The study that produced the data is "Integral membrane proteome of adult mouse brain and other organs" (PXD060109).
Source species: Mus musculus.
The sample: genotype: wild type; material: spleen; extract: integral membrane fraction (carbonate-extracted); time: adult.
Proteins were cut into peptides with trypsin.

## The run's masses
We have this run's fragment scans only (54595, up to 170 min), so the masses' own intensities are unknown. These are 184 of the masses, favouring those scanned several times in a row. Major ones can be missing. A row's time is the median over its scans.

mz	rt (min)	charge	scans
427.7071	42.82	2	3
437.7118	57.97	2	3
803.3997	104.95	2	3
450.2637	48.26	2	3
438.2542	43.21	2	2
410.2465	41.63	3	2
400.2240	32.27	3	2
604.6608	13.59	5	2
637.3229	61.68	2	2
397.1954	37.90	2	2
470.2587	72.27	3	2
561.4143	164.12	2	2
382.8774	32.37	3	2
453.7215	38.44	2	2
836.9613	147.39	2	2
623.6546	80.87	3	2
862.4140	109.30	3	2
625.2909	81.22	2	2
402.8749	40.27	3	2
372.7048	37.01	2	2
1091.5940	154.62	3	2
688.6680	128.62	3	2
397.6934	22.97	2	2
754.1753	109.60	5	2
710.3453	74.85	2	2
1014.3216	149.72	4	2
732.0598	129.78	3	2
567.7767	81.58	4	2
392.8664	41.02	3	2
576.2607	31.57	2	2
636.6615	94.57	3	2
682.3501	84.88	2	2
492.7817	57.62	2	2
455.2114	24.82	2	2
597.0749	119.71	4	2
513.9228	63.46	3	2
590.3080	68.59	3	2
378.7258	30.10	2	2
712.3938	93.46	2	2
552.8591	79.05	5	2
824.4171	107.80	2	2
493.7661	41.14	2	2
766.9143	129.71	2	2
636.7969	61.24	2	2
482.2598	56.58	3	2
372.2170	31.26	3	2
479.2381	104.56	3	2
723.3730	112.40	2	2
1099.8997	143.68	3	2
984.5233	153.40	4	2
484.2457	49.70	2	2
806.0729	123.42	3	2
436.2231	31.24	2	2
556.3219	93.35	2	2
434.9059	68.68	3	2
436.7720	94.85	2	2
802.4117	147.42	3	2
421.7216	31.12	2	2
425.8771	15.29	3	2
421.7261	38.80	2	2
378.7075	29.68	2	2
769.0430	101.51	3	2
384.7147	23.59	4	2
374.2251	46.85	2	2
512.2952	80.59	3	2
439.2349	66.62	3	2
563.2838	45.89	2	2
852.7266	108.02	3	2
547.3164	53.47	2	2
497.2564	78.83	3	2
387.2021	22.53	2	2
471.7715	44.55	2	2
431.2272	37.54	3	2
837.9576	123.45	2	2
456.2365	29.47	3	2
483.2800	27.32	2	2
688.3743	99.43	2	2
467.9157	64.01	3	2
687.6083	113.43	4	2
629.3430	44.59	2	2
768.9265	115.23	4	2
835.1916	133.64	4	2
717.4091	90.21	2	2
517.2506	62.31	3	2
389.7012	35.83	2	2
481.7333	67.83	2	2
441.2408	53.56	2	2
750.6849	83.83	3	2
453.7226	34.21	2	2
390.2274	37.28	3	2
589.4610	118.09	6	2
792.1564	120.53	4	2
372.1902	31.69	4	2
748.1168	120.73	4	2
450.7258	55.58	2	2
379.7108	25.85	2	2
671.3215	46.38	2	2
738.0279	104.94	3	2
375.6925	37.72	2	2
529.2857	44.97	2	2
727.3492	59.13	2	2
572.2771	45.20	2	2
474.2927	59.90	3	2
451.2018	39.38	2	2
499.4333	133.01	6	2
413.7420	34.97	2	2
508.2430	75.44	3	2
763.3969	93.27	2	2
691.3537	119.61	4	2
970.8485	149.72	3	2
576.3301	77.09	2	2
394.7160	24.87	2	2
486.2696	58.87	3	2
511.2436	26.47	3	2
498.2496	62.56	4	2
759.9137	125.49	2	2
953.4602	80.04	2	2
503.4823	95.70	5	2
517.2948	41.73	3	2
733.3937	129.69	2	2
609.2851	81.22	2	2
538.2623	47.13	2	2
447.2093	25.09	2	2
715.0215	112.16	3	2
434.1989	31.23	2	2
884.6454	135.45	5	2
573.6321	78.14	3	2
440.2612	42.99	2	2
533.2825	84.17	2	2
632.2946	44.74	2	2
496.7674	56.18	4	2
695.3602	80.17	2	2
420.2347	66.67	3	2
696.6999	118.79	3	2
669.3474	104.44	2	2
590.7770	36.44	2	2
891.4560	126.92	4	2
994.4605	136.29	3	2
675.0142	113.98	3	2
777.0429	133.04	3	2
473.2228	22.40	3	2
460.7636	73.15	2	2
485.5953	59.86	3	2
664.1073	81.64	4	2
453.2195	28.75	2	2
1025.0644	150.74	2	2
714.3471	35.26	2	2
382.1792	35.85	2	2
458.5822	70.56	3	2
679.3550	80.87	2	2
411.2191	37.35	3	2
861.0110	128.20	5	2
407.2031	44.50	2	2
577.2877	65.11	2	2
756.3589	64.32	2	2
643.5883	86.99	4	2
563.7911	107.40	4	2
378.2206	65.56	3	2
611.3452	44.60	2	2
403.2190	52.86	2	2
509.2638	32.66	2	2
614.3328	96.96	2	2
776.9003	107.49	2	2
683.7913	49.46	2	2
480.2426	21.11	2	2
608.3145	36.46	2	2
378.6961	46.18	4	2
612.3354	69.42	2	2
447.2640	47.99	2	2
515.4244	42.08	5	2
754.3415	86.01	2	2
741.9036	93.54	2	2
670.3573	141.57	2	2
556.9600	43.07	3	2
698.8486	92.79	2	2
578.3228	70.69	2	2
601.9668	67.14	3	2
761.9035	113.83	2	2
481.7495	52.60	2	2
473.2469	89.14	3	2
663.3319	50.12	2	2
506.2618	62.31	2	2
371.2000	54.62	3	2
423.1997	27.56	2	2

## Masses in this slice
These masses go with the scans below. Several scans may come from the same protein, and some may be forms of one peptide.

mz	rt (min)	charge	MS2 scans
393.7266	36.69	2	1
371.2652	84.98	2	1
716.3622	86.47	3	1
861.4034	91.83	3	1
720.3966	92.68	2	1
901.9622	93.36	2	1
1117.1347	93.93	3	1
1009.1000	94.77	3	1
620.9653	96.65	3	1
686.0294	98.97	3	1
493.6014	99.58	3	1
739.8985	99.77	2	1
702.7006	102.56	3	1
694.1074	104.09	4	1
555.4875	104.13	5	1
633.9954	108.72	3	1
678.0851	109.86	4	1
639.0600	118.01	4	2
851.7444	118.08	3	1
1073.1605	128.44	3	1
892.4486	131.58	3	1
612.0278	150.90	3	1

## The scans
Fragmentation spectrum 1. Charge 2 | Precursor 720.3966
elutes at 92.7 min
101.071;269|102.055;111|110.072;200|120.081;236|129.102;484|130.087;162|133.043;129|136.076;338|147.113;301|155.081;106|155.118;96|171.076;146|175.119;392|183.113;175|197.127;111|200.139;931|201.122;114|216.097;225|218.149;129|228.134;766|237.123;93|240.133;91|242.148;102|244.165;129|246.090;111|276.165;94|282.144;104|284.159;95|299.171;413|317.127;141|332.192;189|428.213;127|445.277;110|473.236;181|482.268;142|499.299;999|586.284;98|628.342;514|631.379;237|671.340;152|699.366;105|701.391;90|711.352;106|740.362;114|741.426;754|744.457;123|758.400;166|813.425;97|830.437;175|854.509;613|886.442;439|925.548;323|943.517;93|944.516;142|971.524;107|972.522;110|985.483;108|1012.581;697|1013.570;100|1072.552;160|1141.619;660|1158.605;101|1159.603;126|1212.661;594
Matched peaks: 101.071 (imm Q); 102.055 (imm E); 175.119 (y_1); 200.139 (a_2); 228.134 (b_2); 282.144 (b_3-NH3); 299.171 (b_3); 428.213 (b_4); 482.268 (y_4-NH3); 499.299 (y_4); 586.284 (b_6); 628.342 (y_5); 699.366 (b_7); 741.426 (y_6); 854.509 (y_7); 925.548 (y_8); 1012.581 (y_9); 1141.619 (y_10); 1212.661 (y_11)
Peptide call: NLAESALLEPQVR (99%)
Source protein: Transmembrane protein 268 (Tmem268, Q8R239)

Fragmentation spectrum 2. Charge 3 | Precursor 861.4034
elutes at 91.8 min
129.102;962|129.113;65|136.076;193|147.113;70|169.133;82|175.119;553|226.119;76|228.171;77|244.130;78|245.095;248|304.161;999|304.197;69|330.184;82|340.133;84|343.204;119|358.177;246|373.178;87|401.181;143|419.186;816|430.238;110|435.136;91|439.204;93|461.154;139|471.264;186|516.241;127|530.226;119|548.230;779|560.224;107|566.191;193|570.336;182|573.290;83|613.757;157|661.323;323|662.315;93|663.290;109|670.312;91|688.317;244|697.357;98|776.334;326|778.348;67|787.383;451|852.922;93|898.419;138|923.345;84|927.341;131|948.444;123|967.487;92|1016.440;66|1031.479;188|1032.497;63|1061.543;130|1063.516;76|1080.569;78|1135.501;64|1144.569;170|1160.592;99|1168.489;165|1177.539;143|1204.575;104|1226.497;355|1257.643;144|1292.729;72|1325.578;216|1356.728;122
Matched peaks: 129.113 (imm R); 175.119 (y_1); 228.171 (b_2); 244.130 (int(KD)); 245.095 (int(PM[+15.9949])); 304.161 (y_2); 343.204 (b_3); 401.181 (y_3-H2O); 419.186 (y_3); 461.154 (int(DTED)); 471.264 (int(PM[+15.9949]IL)); 516.241 (b_9 2+); 530.226 (y_4-H2O); 548.230 (y_4); 570.336 (int(PM[+15.9949]ILV)); 573.290 (b_5); 613.757 (y_10 2+); 661.323 (y_5); 663.290 (y_11 2+); 670.312 (b_6-H2O); 688.317 (b_6); 776.334 (y_6); 787.383 (b_7); 898.419 (y_15 2+); 927.341 (y_7); 1031.479 (b_9); 1144.569 (b_10); 1226.497 (y_10); 1257.643 (b_11); 1325.578 (y_11); 1356.728 (b_12)
Peptide call: VKDTEDVPM[+15.9949]ILVGNKC[+47.9847]DLEDER (75%); else VKDTEDVP[+15.9949]MILVGNKC[+47.9847]DLEDER (10%)
These differ only in where the modification sits.
Source protein: Ras-related protein Rap-1A (Rap1a, P62835)

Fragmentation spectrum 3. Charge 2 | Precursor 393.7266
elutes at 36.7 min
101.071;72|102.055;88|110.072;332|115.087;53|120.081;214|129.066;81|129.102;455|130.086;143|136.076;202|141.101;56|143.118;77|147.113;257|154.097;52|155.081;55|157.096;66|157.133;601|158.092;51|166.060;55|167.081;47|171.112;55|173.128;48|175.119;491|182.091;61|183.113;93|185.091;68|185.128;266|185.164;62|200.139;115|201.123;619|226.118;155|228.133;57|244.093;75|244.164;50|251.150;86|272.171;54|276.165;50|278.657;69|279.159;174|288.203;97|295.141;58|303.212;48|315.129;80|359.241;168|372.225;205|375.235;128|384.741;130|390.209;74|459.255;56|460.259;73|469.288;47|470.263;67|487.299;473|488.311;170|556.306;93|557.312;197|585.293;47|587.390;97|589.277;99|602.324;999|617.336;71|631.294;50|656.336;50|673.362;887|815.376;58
Matched peaks: 101.071 (imm Q); 157.133 (a_2); 158.092 (y_1-NH3); 175.119 (y_1); 185.128 (b_2); 244.093 (int(DQ)); 288.203 (y_2); 315.129 (int(ADQ)); 359.241 (y_3); 469.288 (y_4-H2O); 487.299 (y_4); 602.324 (y_5); 656.336 (y_6-NH3); 673.362 (y_6)
Peptide call: LADQALR (99%)
Source protein: Bridging integrator 2 (Bin2, D3Z6Q9) (or a close relative)

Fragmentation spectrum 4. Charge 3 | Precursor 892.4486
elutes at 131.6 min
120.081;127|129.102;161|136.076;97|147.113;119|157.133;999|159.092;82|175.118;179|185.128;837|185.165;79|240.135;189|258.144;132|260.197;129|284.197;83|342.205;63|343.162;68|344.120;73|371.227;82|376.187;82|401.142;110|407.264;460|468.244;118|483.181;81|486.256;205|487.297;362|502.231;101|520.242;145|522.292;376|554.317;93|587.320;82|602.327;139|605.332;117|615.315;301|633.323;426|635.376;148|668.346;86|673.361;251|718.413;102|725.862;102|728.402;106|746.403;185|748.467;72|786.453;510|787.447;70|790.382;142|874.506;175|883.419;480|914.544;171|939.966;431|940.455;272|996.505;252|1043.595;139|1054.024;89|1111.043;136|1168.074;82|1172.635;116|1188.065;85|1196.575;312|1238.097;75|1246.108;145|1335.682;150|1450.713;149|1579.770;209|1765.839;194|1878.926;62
Against scan 3, this peptide measures about 1888.89 Da heavier. The peaks in common include scan 3's y_1, y_4, y_5 and y_6.
Matched peaks: 136.076 (imm Y); 157.133 (a_2); 159.092 (imm W); 175.118 (y_1); 185.128 (b_2); 240.135 (int(EK-H2O)); 258.144 (int(EK)); 284.197 (b_3); 342.205 (int(DLL)); 343.162 (int(NDL)); 344.120 (int(NND)); 371.227 (int(EKL)); 401.142 (int(GNND)); 487.297 (y_4); 522.292 (y_9 2+); 602.327 (y_5); 668.346 (y_11 2+); 673.361 (y_6); 725.862 (y_12 2+); 786.453 (y_7); 790.382 (y_13 2+); 883.419 (y_14 2+); 914.544 (y_8); 939.966 (y_15 2+); 996.505 (y_16 2+); 1043.595 (y_9); 1054.024 (y_17 2+); 1111.043 (y_18 2+); 1168.074 (y_19 2+); 1172.635 (y_10); 1188.065 (y_20-NH3 2+); 1196.575 (y_20 2+); 1246.108 (y_21 2+); 1335.682 (y_11); 1450.713 (y_12); 1579.770 (y_13); 1765.839 (y_14); 1878.926 (y_15)
Peptide call: AIVGNNDLLWEDYEEKLADQALR (99%)
Source protein: Bridging integrator 2 (Bin2, D3Z6Q9)

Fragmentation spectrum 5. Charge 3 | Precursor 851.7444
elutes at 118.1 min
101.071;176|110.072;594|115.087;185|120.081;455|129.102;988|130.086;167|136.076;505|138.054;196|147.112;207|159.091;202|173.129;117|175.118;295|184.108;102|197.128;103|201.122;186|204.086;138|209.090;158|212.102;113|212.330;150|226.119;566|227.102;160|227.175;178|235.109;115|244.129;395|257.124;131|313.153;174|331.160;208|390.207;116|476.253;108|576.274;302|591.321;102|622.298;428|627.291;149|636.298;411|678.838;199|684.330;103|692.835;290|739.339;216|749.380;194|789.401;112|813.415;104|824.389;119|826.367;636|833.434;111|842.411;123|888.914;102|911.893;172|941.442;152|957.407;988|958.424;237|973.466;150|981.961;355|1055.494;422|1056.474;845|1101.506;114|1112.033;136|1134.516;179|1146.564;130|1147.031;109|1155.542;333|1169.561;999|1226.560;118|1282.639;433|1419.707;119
Matched peaks: 110.072 (imm H); 120.081 (imm F); 136.076 (imm Y); 159.091 (imm W); 173.129 (int(SL-CO)); 175.118 (y_1); 201.122 (int(SL)); 226.119 (b_2-H2O); 227.102 (b_2-NH3); 227.175 (int(LL)); 244.129 (b_2); 313.153 (b_3-H2O); 331.160 (b_3); 390.207 (y_3); 576.274 (y_5); 591.321 (b_5); 627.291 (b_10-H2O 2+); 636.298 (b_10 2+); 684.330 (b_11-NH3 2+); 692.835 (b_11 2+); 739.339 (y_6); 749.380 (b_12 2+); 824.389 (y_14 2+); 826.367 (y_7); 888.914 (y_15 2+); 957.407 (y_8); 981.961 (y_16 2+); 1055.494 (y_17 2+); 1056.474 (y_9); 1112.033 (y_18 2+); 1134.516 (b_9); 1146.564 (y_19-H2O 2+); 1147.031 (y_19-NH3 2+); 1155.542 (y_19 2+); 1169.561 (y_10); 1282.639 (y_11); 1419.707 (y_12)
Peptide call: DKSLFWENNHLLVMSYGENTR (99%)
Source protein: ADP-ribosyl cyclase/cyclic ADP-ribose hydrolase 2 (Bst1, Q64277)

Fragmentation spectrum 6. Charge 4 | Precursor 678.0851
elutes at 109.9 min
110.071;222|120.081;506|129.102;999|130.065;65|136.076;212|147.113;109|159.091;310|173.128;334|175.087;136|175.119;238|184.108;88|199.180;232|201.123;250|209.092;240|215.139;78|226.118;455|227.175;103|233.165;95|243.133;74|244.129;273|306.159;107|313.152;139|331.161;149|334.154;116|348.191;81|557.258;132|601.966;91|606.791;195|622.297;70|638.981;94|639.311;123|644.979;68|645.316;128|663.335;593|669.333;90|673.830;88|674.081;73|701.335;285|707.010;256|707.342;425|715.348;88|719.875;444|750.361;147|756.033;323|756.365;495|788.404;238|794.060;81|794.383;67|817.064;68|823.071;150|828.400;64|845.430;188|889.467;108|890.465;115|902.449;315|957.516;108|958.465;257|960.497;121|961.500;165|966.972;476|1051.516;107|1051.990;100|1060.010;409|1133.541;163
Against scan 5, this peptide measures about 156.10 Da heavier. Shared peaks include that scan's b_2, b_3 and y_1. Shifted by that mass, divided by the ion's charge: that scan's y_14 2+ to 902.449 (y_15 2+ here), y_15 2+ to 966.972 (y_16 2+ here), y_16 2+ to 1060.010 (y_17 2+ here), y_17 2+ to 1133.541 (y_18 2+ here).
Matched peaks: 110.071 (imm H); 120.081 (imm F); 136.076 (imm Y); 159.091 (imm W); 173.128 (int(SL-CO)); 175.119 (y_1); 199.180 (int(LL-CO)); 201.123 (int(SL)); 226.118 (b_2-H2O); 227.175 (int(LL)); 244.129 (b_2); 306.159 (int(FW-CO)); 313.152 (b_3-H2O); 331.161 (b_3); 334.154 (int(FW)); 348.191 (int(SLF)); 557.258 (y_9 2+); 601.966 (y_15 3+); 606.791 (y_10 2+); 644.979 (y_16 3+); 645.316 (y_16 3+ isotope); 663.335 (y_11 2+); 673.830 (precursor-NH3 4+); 674.081 (precursor-NH3 4+ isotope); 707.010 (y_17 3+); 707.342 (y_17 3+ isotope); 715.348 (y_6-NH3); 719.875 (y_12 2+); 756.033 (y_18 3+); 756.365 (y_18 3+ isotope); 788.404 (y_13 2+); 845.430 (y_14 2+); 902.449 (y_15 2+); 958.465 (y_16-NH3 2+); 966.972 (y_16 2+); 1060.010 (y_17 2+); 1133.541 (y_18 2+)
Peptide call: DKSLFWENNHLLVMSYGENTRR (99%)
Source protein: ADP-ribosyl cyclase/cyclic ADP-ribose hydrolase 2 (Bst1, Q64277)

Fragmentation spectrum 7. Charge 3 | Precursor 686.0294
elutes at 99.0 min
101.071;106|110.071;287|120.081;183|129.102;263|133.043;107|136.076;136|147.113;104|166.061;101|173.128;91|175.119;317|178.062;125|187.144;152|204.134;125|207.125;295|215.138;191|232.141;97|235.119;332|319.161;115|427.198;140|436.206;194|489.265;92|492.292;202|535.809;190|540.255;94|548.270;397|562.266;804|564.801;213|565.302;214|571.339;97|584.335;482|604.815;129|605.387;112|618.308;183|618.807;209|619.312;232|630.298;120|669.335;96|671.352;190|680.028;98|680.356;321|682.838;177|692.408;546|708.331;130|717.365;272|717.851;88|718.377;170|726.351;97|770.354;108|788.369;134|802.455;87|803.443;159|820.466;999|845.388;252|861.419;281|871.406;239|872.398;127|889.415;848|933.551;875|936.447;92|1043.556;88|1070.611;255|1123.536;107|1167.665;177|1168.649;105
Matched peaks: 101.071 (imm Q); 110.071 (imm H); 120.081 (imm F); 175.119 (y_1); 207.125 (int(PH-CO)); 232.141 (y_2); 235.119 (int(PH)); 436.206 (b_8-H2O 2+); 492.292 (y_4); 535.809 (y_9 2+); 562.266 (b_10 2+); 584.335 (y_10 2+); 618.807 (b_11 2+); 619.312 (b_11 2+ isotope); 630.298 (b_5); 680.028 (precursor-H2O 3+); 680.356 (precursor-NH3 3+); 682.838 (b_12 2+); 692.408 (y_6); 726.351 (b_13 2+); 770.354 (b_7-H2O); 788.369 (b_7); 802.455 (y_7-H2O); 803.443 (y_7-NH3); 820.466 (y_7); 861.419 (a_8); 871.406 (b_8-H2O); 872.398 (b_8-NH3); 889.415 (b_8); 933.551 (y_8); 1070.611 (y_9); 1123.536 (b_10); 1167.665 (y_10)
Peptide call: RWTGEGTTPHLQSIFLGR (99%)
Source protein: a variant or close relative of ADP-ribosyl cyclase/cyclic ADP-ribose hydrolase 2 (Bst1, Q64277)

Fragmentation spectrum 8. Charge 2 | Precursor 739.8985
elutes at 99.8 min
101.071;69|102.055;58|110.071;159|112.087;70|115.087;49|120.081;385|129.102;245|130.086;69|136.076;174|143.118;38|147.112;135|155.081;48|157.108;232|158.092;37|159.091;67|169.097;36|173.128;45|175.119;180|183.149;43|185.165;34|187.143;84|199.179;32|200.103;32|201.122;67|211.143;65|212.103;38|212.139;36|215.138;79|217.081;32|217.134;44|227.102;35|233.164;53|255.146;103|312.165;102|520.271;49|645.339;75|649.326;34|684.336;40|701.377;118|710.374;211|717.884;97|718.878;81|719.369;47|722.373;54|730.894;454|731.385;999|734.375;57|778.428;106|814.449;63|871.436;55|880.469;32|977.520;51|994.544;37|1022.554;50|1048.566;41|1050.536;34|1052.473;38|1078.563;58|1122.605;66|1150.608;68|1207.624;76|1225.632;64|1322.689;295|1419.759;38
Matched peaks: 112.087 (imm R-NH3); 120.081 (imm F); 136.076 (imm Y); 155.081 (int(GP)); 157.108 (y_1-H2O); 158.092 (y_1-NH3); 175.119 (y_1); 183.149 (int(LP-CO)); 211.143 (int(LP)); 255.146 (y_2-NH3); 312.165 (y_3-NH3); 684.336 (y_7-NH3); 701.377 (y_7); 730.894 (precursor-H2O 2+); 731.385 (precursor-NH3 2+); 778.428 (b_6); 814.449 (y_8); 977.520 (y_9); 994.544 (a_8); 1022.554 (b_8); 1078.563 (y_10); 1122.605 (a_10); 1150.608 (b_10); 1207.624 (b_11); 1225.632 (y_11); 1322.689 (y_12)
Peptide call: RPFTYLPFGAGPR (99%)
Source protein: Thromboxane-A synthase (Tbxas1, P36423)

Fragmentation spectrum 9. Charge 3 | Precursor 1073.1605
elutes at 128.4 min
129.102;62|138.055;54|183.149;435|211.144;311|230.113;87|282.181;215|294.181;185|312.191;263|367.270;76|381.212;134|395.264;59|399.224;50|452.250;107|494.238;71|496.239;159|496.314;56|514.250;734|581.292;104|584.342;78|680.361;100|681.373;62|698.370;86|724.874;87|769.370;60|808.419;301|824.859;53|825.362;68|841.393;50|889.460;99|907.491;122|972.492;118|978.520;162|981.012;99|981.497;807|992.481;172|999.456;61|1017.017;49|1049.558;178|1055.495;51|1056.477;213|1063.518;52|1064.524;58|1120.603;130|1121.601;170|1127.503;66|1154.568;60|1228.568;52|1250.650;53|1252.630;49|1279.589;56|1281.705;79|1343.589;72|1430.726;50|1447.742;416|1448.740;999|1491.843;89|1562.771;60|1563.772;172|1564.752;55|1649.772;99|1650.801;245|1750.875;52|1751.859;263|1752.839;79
Matched peaks: 494.238 (y_4); 584.342 (b_5); 769.370 (y_6); 824.859 (b_13 2+); 825.362 (b_13 2+ isotope); 841.393 (b_7-H2O); 992.481 (y_9-CH4SO); 999.456 (y_8); 1056.477 (y_9); 1063.518 (y_10-CH4SO); 1064.524 (y_10-CH4SO isotope); 1127.503 (y_10); 1228.568 (y_11); 1279.589 (y_12-CH4SO); 1343.589 (y_12)
Peptide call: KQVEVDC[+57.0215]QQC[+57.0215]MLEILDTAGTEQFTAM[+15.9949]R (90%)
Source protein: Ras-related protein Rap-1A (Rap1a, P62835)
Probable second peptide in the scan: LAPITSDPTEAAAVGAVEASFK [z=2] - 282.181 (b_3); 294.181 (y_2); 381.212 (y_3); 395.264 (b_4); 452.250 (y_4); 496.314 (b_5); 581.292 (y_5); 680.361 (y_6); 698.370 (b_7); 808.419 (y_8); 907.491 (y_9); 978.520 (y_10); 1049.558 (y_11); 1120.603 (y_12); 1447.742 (y_15); 1562.771 (y_16)

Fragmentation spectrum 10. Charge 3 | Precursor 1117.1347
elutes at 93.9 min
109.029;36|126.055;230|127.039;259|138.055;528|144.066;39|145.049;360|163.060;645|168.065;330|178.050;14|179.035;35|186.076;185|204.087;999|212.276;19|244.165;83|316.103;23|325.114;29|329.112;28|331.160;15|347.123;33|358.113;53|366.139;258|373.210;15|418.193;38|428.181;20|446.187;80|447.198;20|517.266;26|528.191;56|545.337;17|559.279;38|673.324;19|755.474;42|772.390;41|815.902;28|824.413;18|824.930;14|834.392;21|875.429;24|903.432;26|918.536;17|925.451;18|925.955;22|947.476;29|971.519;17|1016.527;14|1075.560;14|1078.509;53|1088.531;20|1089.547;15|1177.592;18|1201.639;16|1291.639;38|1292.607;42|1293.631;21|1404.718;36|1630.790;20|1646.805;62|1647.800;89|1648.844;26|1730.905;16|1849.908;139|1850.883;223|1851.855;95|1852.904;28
Matched peaks: 138.055 (ox HexNAc fragment); 144.066 (ox HexNAc fragment); 168.065 (ox HexNAc-2H2O); 186.076 (ox HexNAc-H2O); 204.087 (ox HexNAc); 244.165 (y_2); 329.112 (b_4-H2O); 347.123 (b_4); 366.139 (ox HexHexNAc); 373.210 (y_3); 418.193 (a_5); 428.181 (b_5-H2O); 446.187 (b_5); 517.266 (y_5); 528.191 (ox Hex2HexNAc); 559.279 (b_6); 673.324 (b_7); 772.390 (b_8); 875.429 (y_8); 903.432 (b_9); 925.451 (Y1 2+); 925.955 (Y1 2+ isotope); 1016.527 (b_10); 1088.531 (y_10); 1201.639 (y_11); 1646.805 (Y0); 1647.800 (Y0 isotope); 1849.908 (Y1)
Peptide call: DSSGVINVMLN[+1702.5813]GSEPK (90%)
Source protein: ADP-ribosyl cyclase/cyclic ADP-ribose hydrolase 2 (Bst1, Q64277)

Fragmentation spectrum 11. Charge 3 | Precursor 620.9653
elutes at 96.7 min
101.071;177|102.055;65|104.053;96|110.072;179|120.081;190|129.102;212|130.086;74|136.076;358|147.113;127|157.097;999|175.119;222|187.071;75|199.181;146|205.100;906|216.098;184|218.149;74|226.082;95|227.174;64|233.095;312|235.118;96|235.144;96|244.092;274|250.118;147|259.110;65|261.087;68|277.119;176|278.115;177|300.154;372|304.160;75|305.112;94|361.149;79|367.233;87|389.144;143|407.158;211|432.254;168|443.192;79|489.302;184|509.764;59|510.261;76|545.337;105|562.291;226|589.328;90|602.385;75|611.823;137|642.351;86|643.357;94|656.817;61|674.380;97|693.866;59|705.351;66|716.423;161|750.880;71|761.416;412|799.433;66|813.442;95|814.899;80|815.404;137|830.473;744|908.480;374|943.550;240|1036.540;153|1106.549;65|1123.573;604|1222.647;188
Matched peaks: 101.071 (imm Q); 102.055 (imm E); 104.053 (imm M); 120.081 (imm F); 136.076 (imm Y); 175.119 (y_1); 205.100 (a_2); 216.098 (int(SQ)); 226.082 (int(EN-H2O)); 233.095 (b_2); 244.092 (int(EN)); 250.118 (int(NY-CO)); 278.115 (int(NY)); 304.160 (y_2); 389.144 (int(ENY-H2O)); 407.158 (int(ENY)); 432.254 (y_3); 509.764 (y_8-H2O 2+); 510.261 (y_8-NH3 2+); 545.337 (y_4); 562.291 (y_9 2+); 611.823 (y_10 2+); 674.380 (y_5); 761.416 (y_6); 814.899 (y_13 2+); 815.404 (y_13 2+ isotope); 908.480 (y_7); 1036.540 (y_8); 1106.549 (y_9-NH3); 1123.573 (y_9); 1222.647 (y_10)
Peptide call: TMENYVSQFSEIKER (99%)
Source protein: Bridging integrator 2 (Bin2, D3Z6Q9)
Probable second peptide in the scan: ADLINNLGTIAK [z=2] - 147.113 (y_1); 187.071 (b_2); 218.149 (y_2); 300.154 (b_3); 489.302 (y_5); 602.385 (y_6); 830.473 (y_8); 943.550 (y_9)

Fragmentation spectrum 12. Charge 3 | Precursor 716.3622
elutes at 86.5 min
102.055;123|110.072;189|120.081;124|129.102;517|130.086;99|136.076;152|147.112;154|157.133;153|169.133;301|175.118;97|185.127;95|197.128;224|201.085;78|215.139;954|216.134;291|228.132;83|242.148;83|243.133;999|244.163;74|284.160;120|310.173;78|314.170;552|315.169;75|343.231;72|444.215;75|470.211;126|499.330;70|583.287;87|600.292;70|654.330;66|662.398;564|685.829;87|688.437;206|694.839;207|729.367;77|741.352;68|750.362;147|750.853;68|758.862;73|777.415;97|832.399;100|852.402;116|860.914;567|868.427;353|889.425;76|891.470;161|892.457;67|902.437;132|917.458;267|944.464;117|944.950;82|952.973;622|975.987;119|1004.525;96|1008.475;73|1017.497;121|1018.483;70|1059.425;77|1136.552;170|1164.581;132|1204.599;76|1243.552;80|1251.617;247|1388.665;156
Matched peaks: 102.055 (imm E); 110.072 (imm H); 120.081 (imm F); 129.102 (y_1-H2O); 130.086 (y_1-NH3); 136.076 (imm Y); 147.112 (y_1); 157.133 (int(AL-CO)); 169.133 (int(PV-CO)); 185.127 (int(AL)); 197.128 (int(PV)); 201.085 (int(EA)); 215.139 (a_2); 228.132 (int(IN)); 242.148 (int(ALG)); 243.133 (b_2); 314.170 (b_3); 343.231 (y_3); 470.211 (int(GFQH)); 499.330 (y_4); 662.398 (y_5); 685.829 (b_12 2+); 694.839 (y_11 2+); 750.362 (y_12-NH3 2+); 758.862 (y_12 2+); 777.415 (y_6); 832.399 (y_13 2+); 852.402 (y_14-NH3 2+); 860.914 (y_14 2+); 891.470 (y_7); 917.458 (y_15 2+); 944.464 (y_16-NH3 2+); 952.973 (y_16 2+); 1008.475 (y_17-H2O 2+); 1017.497 (y_17 2+); 1164.581 (y_9); 1251.617 (y_10); 1388.665 (y_11)
Peptide call: LEALGFQHSC[+57.0215]INDYRPVK (99%)
Source protein: ADP-ribosyl cyclase/cyclic ADP-ribose hydrolase 2 (Bst1, Q64277)

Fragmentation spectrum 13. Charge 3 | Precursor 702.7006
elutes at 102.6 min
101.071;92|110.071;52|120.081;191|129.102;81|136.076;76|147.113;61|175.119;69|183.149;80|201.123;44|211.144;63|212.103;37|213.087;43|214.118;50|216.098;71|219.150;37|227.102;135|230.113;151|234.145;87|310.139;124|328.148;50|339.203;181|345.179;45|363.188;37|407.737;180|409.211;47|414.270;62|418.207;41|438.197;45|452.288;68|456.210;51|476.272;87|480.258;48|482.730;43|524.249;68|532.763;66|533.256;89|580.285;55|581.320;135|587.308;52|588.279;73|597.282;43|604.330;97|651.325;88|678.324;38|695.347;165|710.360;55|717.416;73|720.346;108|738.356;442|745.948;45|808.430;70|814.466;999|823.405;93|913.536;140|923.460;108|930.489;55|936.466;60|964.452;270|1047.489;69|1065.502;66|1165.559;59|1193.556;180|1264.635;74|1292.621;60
Matched peaks: 101.071 (imm Q); 120.081 (imm F); 129.102 (y_1-H2O); 147.113 (y_1); 183.149 (int(PL-CO)); 211.144 (int(PL)); 212.103 (int(TQ-H2O)); 227.102 (int(PE)); 230.113 (int(TQ)); 234.145 (y_2); 310.139 (int(PET-H2O)); 328.148 (int(PET)); 339.203 (int(PLQ)); 345.179 (y_3-H2O); 363.188 (y_3); 407.737 (y_7 2+); 418.207 (b_7 2+); 452.288 (int(PLQL)); 456.210 (int(PETQ)); 476.272 (y_4); 482.730 (b_8 2+); 524.249 (b_9-H2O 2+); 533.256 (b_9 2+); 580.285 (b_4); 587.308 (y_5-NH3); 588.279 (b_10-H2O 2+); 597.282 (b_10 2+); 604.330 (y_5); 651.325 (b_5); 695.347 (b_12 2+); 710.360 (a_6); 717.416 (y_6); 720.346 (b_6-H2O); 738.356 (b_6); 814.466 (y_7); 913.536 (y_8); 964.452 (b_8); 1047.489 (b_9-H2O); 1065.502 (b_9); 1165.559 (a_10); 1193.556 (b_10); 1264.635 (a_11); 1292.621 (b_11)
Peptide call: FRFEASPETQVPLQLESK (99%)
Source protein: Thromboxane-A synthase (Tbxas1, P36423)

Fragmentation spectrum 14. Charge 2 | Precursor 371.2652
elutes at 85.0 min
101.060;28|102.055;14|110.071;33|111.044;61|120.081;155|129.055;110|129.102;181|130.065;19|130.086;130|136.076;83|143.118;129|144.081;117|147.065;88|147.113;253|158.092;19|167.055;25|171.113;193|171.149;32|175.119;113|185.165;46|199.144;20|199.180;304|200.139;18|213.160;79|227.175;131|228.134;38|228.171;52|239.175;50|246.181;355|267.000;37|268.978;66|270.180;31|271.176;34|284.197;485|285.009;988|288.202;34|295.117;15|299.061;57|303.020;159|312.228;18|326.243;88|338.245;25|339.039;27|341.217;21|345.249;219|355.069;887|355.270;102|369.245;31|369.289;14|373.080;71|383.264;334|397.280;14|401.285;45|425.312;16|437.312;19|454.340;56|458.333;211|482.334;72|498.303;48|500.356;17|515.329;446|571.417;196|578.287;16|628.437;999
Matched peaks: 129.102 (y_1-H2O); 130.086 (y_1-NH3); 143.118 (a_2); 147.113 (y_1); 171.113 (b_2); 228.171 (y_2-H2O); 246.181 (y_2); 284.197 (b_3); 312.228 (int(LVV)); 326.243 (int(LLV)); 345.249 (y_3); 383.264 (int(GLLV)); 397.280 (b_4); 425.312 (int(LLVV)); 458.333 (y_4); 571.417 (y_5); 628.437 (y_6)
Peptide call: LGLLVVK (99%)
Source protein: Thromboxane-A synthase (Tbxas1, P36423)

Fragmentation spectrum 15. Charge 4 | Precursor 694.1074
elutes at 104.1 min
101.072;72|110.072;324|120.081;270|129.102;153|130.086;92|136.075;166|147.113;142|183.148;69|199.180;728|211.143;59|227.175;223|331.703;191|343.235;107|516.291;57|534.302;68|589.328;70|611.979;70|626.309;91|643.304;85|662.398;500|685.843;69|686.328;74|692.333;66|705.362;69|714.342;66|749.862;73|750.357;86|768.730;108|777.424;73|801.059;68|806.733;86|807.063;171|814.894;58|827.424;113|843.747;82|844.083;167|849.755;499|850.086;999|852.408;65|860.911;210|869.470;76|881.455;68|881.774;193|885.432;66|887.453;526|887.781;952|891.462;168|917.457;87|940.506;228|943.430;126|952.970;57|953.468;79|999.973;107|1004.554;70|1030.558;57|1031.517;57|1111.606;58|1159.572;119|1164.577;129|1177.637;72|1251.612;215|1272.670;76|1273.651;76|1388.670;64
Against scan 12, the neutral mass is about 626.34 Da heavier. The peaks in common include that scan's y_6, y_7, y_9, y_10, y_11, y_14 2+, y_15 2+ and y_16 2+. Moved by the same mass: that scan's b_2 to 869.470 (b_7 here), b_3 to 940.506 (b_8 here).
Matched peaks: 101.072 (imm Q); 110.072 (imm H); 120.081 (imm F); 129.102 (y_1-H2O); 130.086 (y_1-NH3); 136.075 (imm Y); 147.113 (y_1); 199.180 (a_2); 227.175 (b_2); 331.703 (y_5 2+); 343.235 (y_3); 516.291 (int(YRPV)); 611.979 (y_15 3+); 626.309 (y_10 2+); 662.398 (y_5); 685.843 (y_11-H2O 2+); 686.328 (y_11-NH3 2+); 749.862 (y_12-H2O 2+); 750.357 (y_12-NH3 2+); 777.424 (y_6); 806.733 (y_20 3+); 807.063 (y_20 3+ isotope); 849.755 (y_21 3+); 850.086 (y_21 3+ isotope); 852.408 (y_14-NH3 2+); 860.911 (y_14 2+); 869.470 (b_7); 885.432 (b_15 2+); 887.453 (y_22 3+); 887.781 (y_22 3+ isotope); 891.462 (y_7); 917.457 (y_15 2+); 940.506 (b_8); 952.970 (y_16 2+); 953.468 (y_16 2+ isotope); 1004.554 (y_8); 1164.577 (y_9); 1251.612 (y_10); 1388.670 (y_11)
Peptide call: ILEDRLEALGFQHSC[+57.0215]INDYRPVK (99%)
Source protein: ADP-ribosyl cyclase/cyclic ADP-ribose hydrolase 2 (Bst1, Q64277)

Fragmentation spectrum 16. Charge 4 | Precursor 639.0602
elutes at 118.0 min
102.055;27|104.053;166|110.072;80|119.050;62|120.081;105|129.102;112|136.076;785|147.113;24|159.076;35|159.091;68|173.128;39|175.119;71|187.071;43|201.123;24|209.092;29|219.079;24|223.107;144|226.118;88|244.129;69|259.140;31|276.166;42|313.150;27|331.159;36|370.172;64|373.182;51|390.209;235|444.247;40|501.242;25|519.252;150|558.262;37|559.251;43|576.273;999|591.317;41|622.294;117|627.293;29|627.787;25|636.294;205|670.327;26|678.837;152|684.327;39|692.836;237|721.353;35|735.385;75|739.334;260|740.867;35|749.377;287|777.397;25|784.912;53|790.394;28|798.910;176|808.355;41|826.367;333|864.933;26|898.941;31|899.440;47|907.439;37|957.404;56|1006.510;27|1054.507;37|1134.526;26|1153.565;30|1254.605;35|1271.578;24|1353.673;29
The same neutral mass as scan 5, at another charge and at about the same time. Shared peaks include scan 5's b_11 2+, b_12 2+, y_1, y_3, y_5, y_6, y_7 and y_8.
Matched peaks: 102.055 (imm E); 104.053 (imm M); 110.072 (imm H); 120.081 (imm F); 136.076 (imm Y); 159.076 (int(GE-CO)); 159.091 (imm W); 173.128 (int(SL-CO)); 175.119 (y_1); 187.071 (int(GE)); 201.123 (int(SL)); 219.079 (int(MS)); 226.118 (b_2-H2O); 244.129 (b_2); 259.140 (y_2-NH3); 276.166 (y_2); 313.150 (b_3-H2O); 331.159 (b_3); 370.172 (y_6 2+); 373.182 (y_3-NH3); 390.209 (y_3); 444.247 (b_4); 501.242 (y_4-H2O); 519.252 (y_4); 558.262 (y_5-H2O); 559.251 (y_5-NH3); 576.273 (y_5); 591.317 (b_5); 627.293 (b_10-H2O 2+); 636.294 (b_10 2+); 684.327 (b_11-NH3 2+); 692.836 (b_11 2+); 739.334 (y_6); 740.867 (b_12-NH3 2+); 749.377 (b_12 2+); 777.397 (b_6); 790.394 (b_13-NH3 2+); 798.910 (b_13 2+); 808.355 (y_7-H2O); 826.367 (y_7); 898.941 (b_15-H2O 2+); 899.440 (b_15-NH3 2+); 957.404 (y_8); 1134.526 (b_9); 1271.578 (b_10)
Peptide call: DKSLFWENNHLLVMSYGENTR (99%)
Source protein: ADP-ribosyl cyclase/cyclic ADP-ribose hydrolase 2 (Bst1, Q64277)

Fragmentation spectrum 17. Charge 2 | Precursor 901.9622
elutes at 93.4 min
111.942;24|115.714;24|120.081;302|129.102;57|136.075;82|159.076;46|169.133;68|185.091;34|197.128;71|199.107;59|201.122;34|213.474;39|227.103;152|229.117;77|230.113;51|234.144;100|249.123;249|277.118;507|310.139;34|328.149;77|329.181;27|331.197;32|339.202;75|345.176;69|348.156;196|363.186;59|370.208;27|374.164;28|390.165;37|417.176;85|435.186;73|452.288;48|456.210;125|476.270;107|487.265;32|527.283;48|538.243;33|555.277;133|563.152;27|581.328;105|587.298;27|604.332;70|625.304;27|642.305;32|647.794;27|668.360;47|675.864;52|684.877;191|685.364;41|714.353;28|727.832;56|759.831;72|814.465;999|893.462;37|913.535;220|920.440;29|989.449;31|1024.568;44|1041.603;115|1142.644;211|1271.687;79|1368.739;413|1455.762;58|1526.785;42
Compared with scan 13, this peptide measures about 303.17 Da lighter. Recurring here: that scan's y_2, y_3, y_4, y_5, y_7 and y_8. Shifted by that mass: scan 13's b_4 to 277.118 (b_2 here), b_5 to 348.156 (b_3 here), b_6 to 435.186 (b_4 here), b_11 to 989.449 (b_9 here).
Matched peaks: 120.081 (imm F); 129.102 (y_1-H2O); 159.076 (int(AS)); 169.133 (int(VP-CO)); 185.091 (int(SP)); 197.128 (int(VP)); 199.107 (int(PE-CO)); 227.103 (int(PE)); 230.113 (int(TQ)); 234.144 (y_2); 249.123 (a_2); 277.118 (b_2); 310.139 (int(PET-H2O)); 328.149 (int(PET)); 329.181 (int(TQV)); 339.202 (int(PLQ)); 345.176 (y_3-H2O); 348.156 (b_3); 363.186 (y_3); 417.176 (b_4-H2O); 435.186 (b_4); 452.288 (int(PLQL)); 456.210 (int(PETQ)); 476.270 (y_4); 555.277 (int(PETQV)); 581.328 (int(PLQLE)); 587.298 (y_5-NH3); 604.332 (y_5); 668.360 (int(PLQLES)); 675.864 (y_12-H2O 2+); 684.877 (y_12 2+); 814.465 (y_7); 893.462 (precursor-NH3 2+); 913.535 (y_8); 989.449 (b_9); 1024.568 (y_9-NH3); 1041.603 (y_9); 1142.644 (y_10); 1271.687 (y_11); 1368.739 (y_12); 1455.762 (y_13); 1526.785 (y_14)
Peptide call: FEASPETQVPLQLESK (99%)
Source protein: Thromboxane-A synthase (Tbxas1, P36423)

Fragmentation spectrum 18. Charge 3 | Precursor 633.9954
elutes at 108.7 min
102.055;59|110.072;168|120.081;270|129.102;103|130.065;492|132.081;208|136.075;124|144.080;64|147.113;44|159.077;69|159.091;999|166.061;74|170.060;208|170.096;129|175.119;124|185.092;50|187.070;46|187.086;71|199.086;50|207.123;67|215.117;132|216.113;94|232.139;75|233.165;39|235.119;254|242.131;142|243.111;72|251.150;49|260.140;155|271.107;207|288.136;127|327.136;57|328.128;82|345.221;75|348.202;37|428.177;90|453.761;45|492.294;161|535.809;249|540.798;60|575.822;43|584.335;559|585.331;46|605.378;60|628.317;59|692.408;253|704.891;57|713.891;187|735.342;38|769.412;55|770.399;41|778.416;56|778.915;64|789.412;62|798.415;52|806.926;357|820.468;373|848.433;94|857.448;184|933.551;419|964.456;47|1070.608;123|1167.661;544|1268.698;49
Compared with scan 7, the neutral mass is about 156.10 Da lighter. The peaks in common include scan 7's y_4, y_6, y_7, y_8, y_9, y_9 2+, y_10 and y_10 2+.
Matched peaks: 102.055 (imm E); 110.072 (imm H); 120.081 (imm F); 159.077 (int(TG)); 159.091 (imm W); 175.119 (y_1); 187.070 (int(GE)); 207.123 (int(PH-CO)); 215.117 (y_2-NH3); 232.139 (y_2); 235.119 (int(PH)); 251.150 (int(HL)); 260.140 (a_2); 288.136 (b_2); 345.221 (y_3); 348.202 (int(PHL)); 492.294 (y_4); 535.809 (y_9 2+); 575.822 (y_10-NH3 2+); 584.335 (y_10 2+); 605.378 (y_5); 628.317 (precursor-NH3 3+); 692.408 (y_6); 704.891 (y_13-H2O 2+); 713.891 (y_13 2+); 769.412 (y_14-H2O 2+); 778.416 (y_14 2+); 778.915 (y_14 2+ isotope); 798.415 (y_15-NH3 2+); 806.926 (y_15 2+); 820.468 (y_7); 848.433 (y_16-H2O 2+); 857.448 (y_16 2+); 933.551 (y_8); 1070.608 (y_9); 1167.661 (y_10); 1268.698 (y_11)
Peptide call: WTGEGTTPHLQSIFLGR (99%)
Source protein: a variant or close relative of ADP-ribosyl cyclase/cyclic ADP-ribose hydrolase 2 (Bst1, Q64277)

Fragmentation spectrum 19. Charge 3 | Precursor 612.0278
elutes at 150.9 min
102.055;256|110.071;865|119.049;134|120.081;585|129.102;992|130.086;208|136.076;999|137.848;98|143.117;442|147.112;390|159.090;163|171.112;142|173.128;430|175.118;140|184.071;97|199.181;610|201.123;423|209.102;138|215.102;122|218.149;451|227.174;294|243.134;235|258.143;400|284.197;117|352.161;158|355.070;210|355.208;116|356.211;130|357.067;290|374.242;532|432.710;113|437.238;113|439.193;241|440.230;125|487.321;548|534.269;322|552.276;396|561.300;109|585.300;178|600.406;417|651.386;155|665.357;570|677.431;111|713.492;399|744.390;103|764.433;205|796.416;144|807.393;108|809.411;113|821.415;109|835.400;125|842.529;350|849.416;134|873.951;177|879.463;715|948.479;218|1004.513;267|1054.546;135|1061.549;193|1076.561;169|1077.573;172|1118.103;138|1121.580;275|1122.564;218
Matched peaks: 102.055 (imm E); 110.071 (imm H); 129.102 (y_1-H2O); 130.086 (y_1-NH3); 143.117 (int(LG-CO)); 147.112 (y_1); 171.112 (int(LG)); 199.181 (int(LL-CO)); 201.123 (y_2-NH3); 215.102 (b_2); 218.149 (y_2); 227.174 (int(LL)); 243.134 (int(LE)); 284.197 (int(LLG)); 352.161 (b_3); 374.242 (y_4); 439.193 (b_4); 440.230 (b_8 2+); 487.321 (y_5); 534.269 (b_5-H2O); 552.276 (b_5); 561.300 (b_10 2+); 600.406 (y_6); 665.357 (b_6); 713.492 (y_7); 764.433 (b_7); 842.529 (y_8); 879.463 (b_8); 1121.580 (b_10)
Peptide call: DVHSLLVDLELLLGVAK (99%)
Source protein: Alpha-mannosidase 2C1 (Man2c1, Q91W89)

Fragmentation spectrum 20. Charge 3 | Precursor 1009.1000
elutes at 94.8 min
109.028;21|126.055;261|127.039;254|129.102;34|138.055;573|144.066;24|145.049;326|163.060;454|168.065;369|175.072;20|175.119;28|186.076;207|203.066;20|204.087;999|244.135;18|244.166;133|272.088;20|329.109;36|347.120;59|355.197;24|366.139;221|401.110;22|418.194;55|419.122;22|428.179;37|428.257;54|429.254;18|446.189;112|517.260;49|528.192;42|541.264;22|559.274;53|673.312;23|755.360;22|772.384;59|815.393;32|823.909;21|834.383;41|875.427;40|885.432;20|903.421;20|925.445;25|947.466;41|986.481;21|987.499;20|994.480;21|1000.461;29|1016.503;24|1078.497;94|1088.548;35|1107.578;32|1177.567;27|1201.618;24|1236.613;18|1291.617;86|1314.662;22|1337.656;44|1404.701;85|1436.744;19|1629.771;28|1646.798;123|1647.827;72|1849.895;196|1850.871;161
Matched peaks: 129.102 (y_1-H2O); 138.055 (ox HexNAc fragment); 144.066 (ox HexNAc fragment); 168.065 (ox HexNAc-2H2O); 175.072 (a_2); 186.076 (ox HexNAc-H2O); 203.066 (b_2); 204.087 (ox HexNAc); 244.166 (y_2); 272.088 (b_3-H2O); 329.109 (b_4-H2O); 347.120 (b_4); 355.197 (y_3-H2O); 366.139 (ox HexHexNAc); 418.194 (a_5); 428.179 (b_5-H2O); 446.189 (b_5); 517.260 (y_5); 528.192 (ox Hex2HexNAc); 541.264 (b_6-H2O); 559.274 (b_6); 673.312 (b_7); 755.360 (b_8-NH3); 772.384 (b_8); 823.909 (Y0 2+); 875.427 (y_8); 903.421 (b_9); 925.445 (Y1 2+); 1016.503 (b_10); 1088.548 (y_10); 1201.618 (y_11); 1646.798 (Y0); 1849.895 (Y1)
Peptide call: DSSGVINVMLN[+1378.4757]GSEPK (90%)
Source protein: ADP-ribosyl cyclase/cyclic ADP-ribose hydrolase 2 (Bst1, Q64277)

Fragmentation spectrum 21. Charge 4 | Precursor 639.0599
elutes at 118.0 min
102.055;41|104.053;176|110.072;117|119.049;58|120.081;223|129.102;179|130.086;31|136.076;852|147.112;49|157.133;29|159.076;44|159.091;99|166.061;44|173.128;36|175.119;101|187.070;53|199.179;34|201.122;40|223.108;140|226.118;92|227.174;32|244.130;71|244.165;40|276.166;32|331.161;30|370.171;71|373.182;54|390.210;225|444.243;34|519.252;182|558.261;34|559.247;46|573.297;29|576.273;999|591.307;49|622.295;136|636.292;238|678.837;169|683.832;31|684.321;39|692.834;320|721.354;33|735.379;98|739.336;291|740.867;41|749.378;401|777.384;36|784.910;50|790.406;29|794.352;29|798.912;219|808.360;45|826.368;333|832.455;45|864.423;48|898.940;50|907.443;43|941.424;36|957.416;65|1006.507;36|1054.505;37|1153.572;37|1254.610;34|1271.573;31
The same neutral mass as scan 5, at another charge and at about the same time. Recurring here: scan 5's b_11 2+, b_12 2+, y_1, y_3, y_5, y_6, y_7 and y_8.
Matched peaks: 102.055 (imm E); 104.053 (imm M); 110.072 (imm H); 120.081 (imm F); 136.076 (imm Y); 159.076 (int(GE-CO)); 159.091 (imm W); 173.128 (int(SL-CO)); 175.119 (y_1); 187.070 (int(GE)); 199.179 (int(LL-CO)); 201.122 (int(SL)); 226.118 (b_2-H2O); 227.174 (int(LL)); 244.130 (b_2); 276.166 (y_2); 331.161 (b_3); 370.171 (y_6 2+); 373.182 (y_3-NH3); 390.210 (y_3); 444.243 (b_4); 519.252 (y_4); 558.261 (y_5-H2O); 559.247 (y_5-NH3); 573.297 (b_5-H2O); 576.273 (y_5); 591.307 (b_5); 636.292 (b_10 2+); 683.832 (b_11-H2O 2+); 684.321 (b_11-NH3 2+); 692.834 (b_11 2+); 739.336 (y_6); 740.867 (b_12-NH3 2+); 749.378 (b_12 2+); 777.384 (b_6); 790.406 (b_13-NH3 2+); 798.912 (b_13 2+); 808.360 (y_7-H2O); 826.368 (y_7); 864.423 (b_14 2+); 898.940 (b_15-H2O 2+); 957.416 (y_8); 1271.573 (b_10)
Peptide call: DKSLFWENNHLLVMSYGENTR (99%)
Source protein: ADP-ribosyl cyclase/cyclic ADP-ribose hydrolase 2 (Bst1, Q64277)

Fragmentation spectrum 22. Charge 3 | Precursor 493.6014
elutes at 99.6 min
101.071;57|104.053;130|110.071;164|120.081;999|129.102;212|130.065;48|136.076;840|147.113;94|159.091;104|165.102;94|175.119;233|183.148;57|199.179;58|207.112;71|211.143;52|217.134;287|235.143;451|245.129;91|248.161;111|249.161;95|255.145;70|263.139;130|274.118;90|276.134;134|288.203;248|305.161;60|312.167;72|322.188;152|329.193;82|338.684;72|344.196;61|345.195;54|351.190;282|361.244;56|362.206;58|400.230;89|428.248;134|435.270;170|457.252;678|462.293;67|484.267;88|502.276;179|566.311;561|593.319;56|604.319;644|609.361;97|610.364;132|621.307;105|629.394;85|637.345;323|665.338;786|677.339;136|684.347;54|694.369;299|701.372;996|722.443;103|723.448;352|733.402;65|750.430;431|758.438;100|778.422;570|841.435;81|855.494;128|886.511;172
Same neutral mass as scan 8, at another charge and at about the same time. Shared peaks include scan 8's b_6, y_1 and y_7.
Matched peaks: 120.081 (imm F); 136.076 (imm Y); 165.102 (y_3 2+); 175.119 (y_1); 183.148 (int(LP-CO)); 211.143 (int(LP)); 217.134 (int(PF-CO)); 245.129 (int(PF)); 255.145 (y_2-NH3); 276.134 (int(FGA)); 312.167 (y_3-NH3); 329.193 (y_3); 351.190 (y_7 2+); 400.230 (y_4); 457.252 (y_5); 484.267 (b_4-H2O); 502.276 (b_4); 604.319 (y_6); 637.345 (a_5); 665.338 (b_5); 684.347 (y_7-NH3); 701.372 (y_7); 750.430 (a_6); 778.422 (b_6)
Peptide call: RPFTYLPFGAGPR (99%)
Source protein: Thromboxane-A synthase (Tbxas1, P36423)

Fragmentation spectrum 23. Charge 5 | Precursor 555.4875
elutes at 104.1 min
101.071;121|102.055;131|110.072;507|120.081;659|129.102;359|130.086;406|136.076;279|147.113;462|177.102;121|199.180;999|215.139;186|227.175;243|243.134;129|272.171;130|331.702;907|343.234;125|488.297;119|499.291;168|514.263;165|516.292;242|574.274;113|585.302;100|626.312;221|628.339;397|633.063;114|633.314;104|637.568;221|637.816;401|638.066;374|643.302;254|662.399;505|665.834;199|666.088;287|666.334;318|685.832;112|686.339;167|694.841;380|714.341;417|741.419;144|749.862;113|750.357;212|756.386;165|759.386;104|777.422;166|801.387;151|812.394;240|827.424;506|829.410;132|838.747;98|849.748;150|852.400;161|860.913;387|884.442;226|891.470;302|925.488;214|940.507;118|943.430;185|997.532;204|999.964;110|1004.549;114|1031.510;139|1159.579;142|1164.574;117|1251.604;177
Same neutral mass as scan 15, in a different charge state and at about the same time. Shared peaks include that scan's y_6, y_7, y_8, y_9, y_10, y_10 2+, y_14 2+ and y_21 3+.
Matched peaks: 101.071 (imm Q); 102.055 (imm E); 110.072 (imm H); 120.081 (imm F); 129.102 (y_1-H2O); 130.086 (y_1-NH3); 136.076 (imm Y); 147.113 (y_1); 199.180 (a_2); 215.139 (int(LE-CO)); 227.175 (b_2); 243.134 (int(LE)); 331.702 (y_5 2+); 343.234 (y_3); 514.263 (int(LEDR)); 516.292 (int(YRPV)); 574.274 (y_14 3+); 626.312 (y_10 2+); 662.399 (y_5); 666.334 (b_17 3+); 685.832 (y_11-H2O 2+); 686.339 (y_11-H2O 2+ isotope); 694.841 (y_11 2+); 749.862 (y_12-H2O 2+); 750.357 (y_12-NH3 2+); 777.422 (y_6); 849.748 (y_21 3+); 852.400 (y_14-NH3 2+); 860.913 (y_14 2+); 891.470 (y_7); 940.507 (b_8); 1004.549 (y_8); 1164.574 (y_9); 1251.604 (y_10)
Peptide call: ILEDRLEALGFQHSC[+57.0215]INDYRPVK (99%)
Source protein: ADP-ribosyl cyclase/cyclic ADP-ribose hydrolase 2 (Bst1, Q64277)

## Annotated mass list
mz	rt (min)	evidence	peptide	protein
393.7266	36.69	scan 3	LADQALR	Bin2 (or a close relative)
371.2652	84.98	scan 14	LGLLVVK	Tbxas1
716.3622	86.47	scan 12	LEALGFQHSC[+57.0215]INDYRPVK	Bst1
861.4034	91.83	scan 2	VKDTEDVPM[+15.9949]ILVGNKC[+47.9847]DLEDER (site uncertain)	Rap1a
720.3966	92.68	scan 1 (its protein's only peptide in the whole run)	NLAESALLEPQVR	Tmem268 (rests on one peptide)
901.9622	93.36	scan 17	FEASPETQVPLQLESK	Tbxas1
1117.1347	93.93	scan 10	DSSGVINVMLN[+1702.5813]GSEPK	Bst1
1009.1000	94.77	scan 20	DSSGVINVMLN[+1378.4757]GSEPK	Bst1
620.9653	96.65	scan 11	TMENYVSQFSEIKER	Bin2
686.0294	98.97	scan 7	RWTGEGTTPHLQSIFLGR	a variant or close relative of Bst1
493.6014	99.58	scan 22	RPFTYLPFGAGPR	Tbxas1
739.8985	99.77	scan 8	RPFTYLPFGAGPR	Tbxas1
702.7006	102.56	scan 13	FRFEASPETQVPLQLESK	Tbxas1
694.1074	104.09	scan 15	ILEDRLEALGFQHSC[+57.0215]INDYRPVK	Bst1
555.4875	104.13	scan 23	ILEDRLEALGFQHSC[+57.0215]INDYRPVK	Bst1
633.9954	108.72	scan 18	WTGEGTTPHLQSIFLGR	a variant or close relative of Bst1
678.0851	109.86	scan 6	DKSLFWENNHLLVMSYGENTRR	Bst1
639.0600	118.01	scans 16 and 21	DKSLFWENNHLLVMSYGENTR	Bst1
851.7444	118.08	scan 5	DKSLFWENNHLLVMSYGENTR	Bst1
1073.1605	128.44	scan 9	KQVEVDC[+57.0215]QQC[+57.0215]MLEILDTAGTEQFTAM[+15.9949]R	Rap1a
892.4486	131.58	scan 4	AIVGNNDLLWEDYEEKLADQALR	Bin2
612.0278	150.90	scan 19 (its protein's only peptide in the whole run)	DVHSLLVDLELLLGVAK	Man2c1 (rests on one peptide)

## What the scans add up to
- Scans 2 and 9: 2 peptides of Ras-related protein Rap-1A (Rap1a, P62835). These scans cover residues 42-68 and 103-124 of its 184 residues.
- Scans 3, 4 and 11: 3 peptides of Bridging integrator 2 (Bin2, D3Z6Q9). These scans cover residues 101-138 of its 489 residues. 1 of the peptides could also come from a close relative.
- Scans 5, 6, 7, 10, 12, 15, 16, 18, 20, 21 and 23: 7 peptides of ADP-ribosyl cyclase/cyclic ADP-ribose hydrolase 2 (Bst1, Q64277) or of its close relatives.
- Scans 8, 13, 14, 17 and 22: 4 peptides of Thromboxane-A synthase (Tbxas1, P36423). These scans cover residues 465-477, 484-490 and 500-517 of its 533 residues.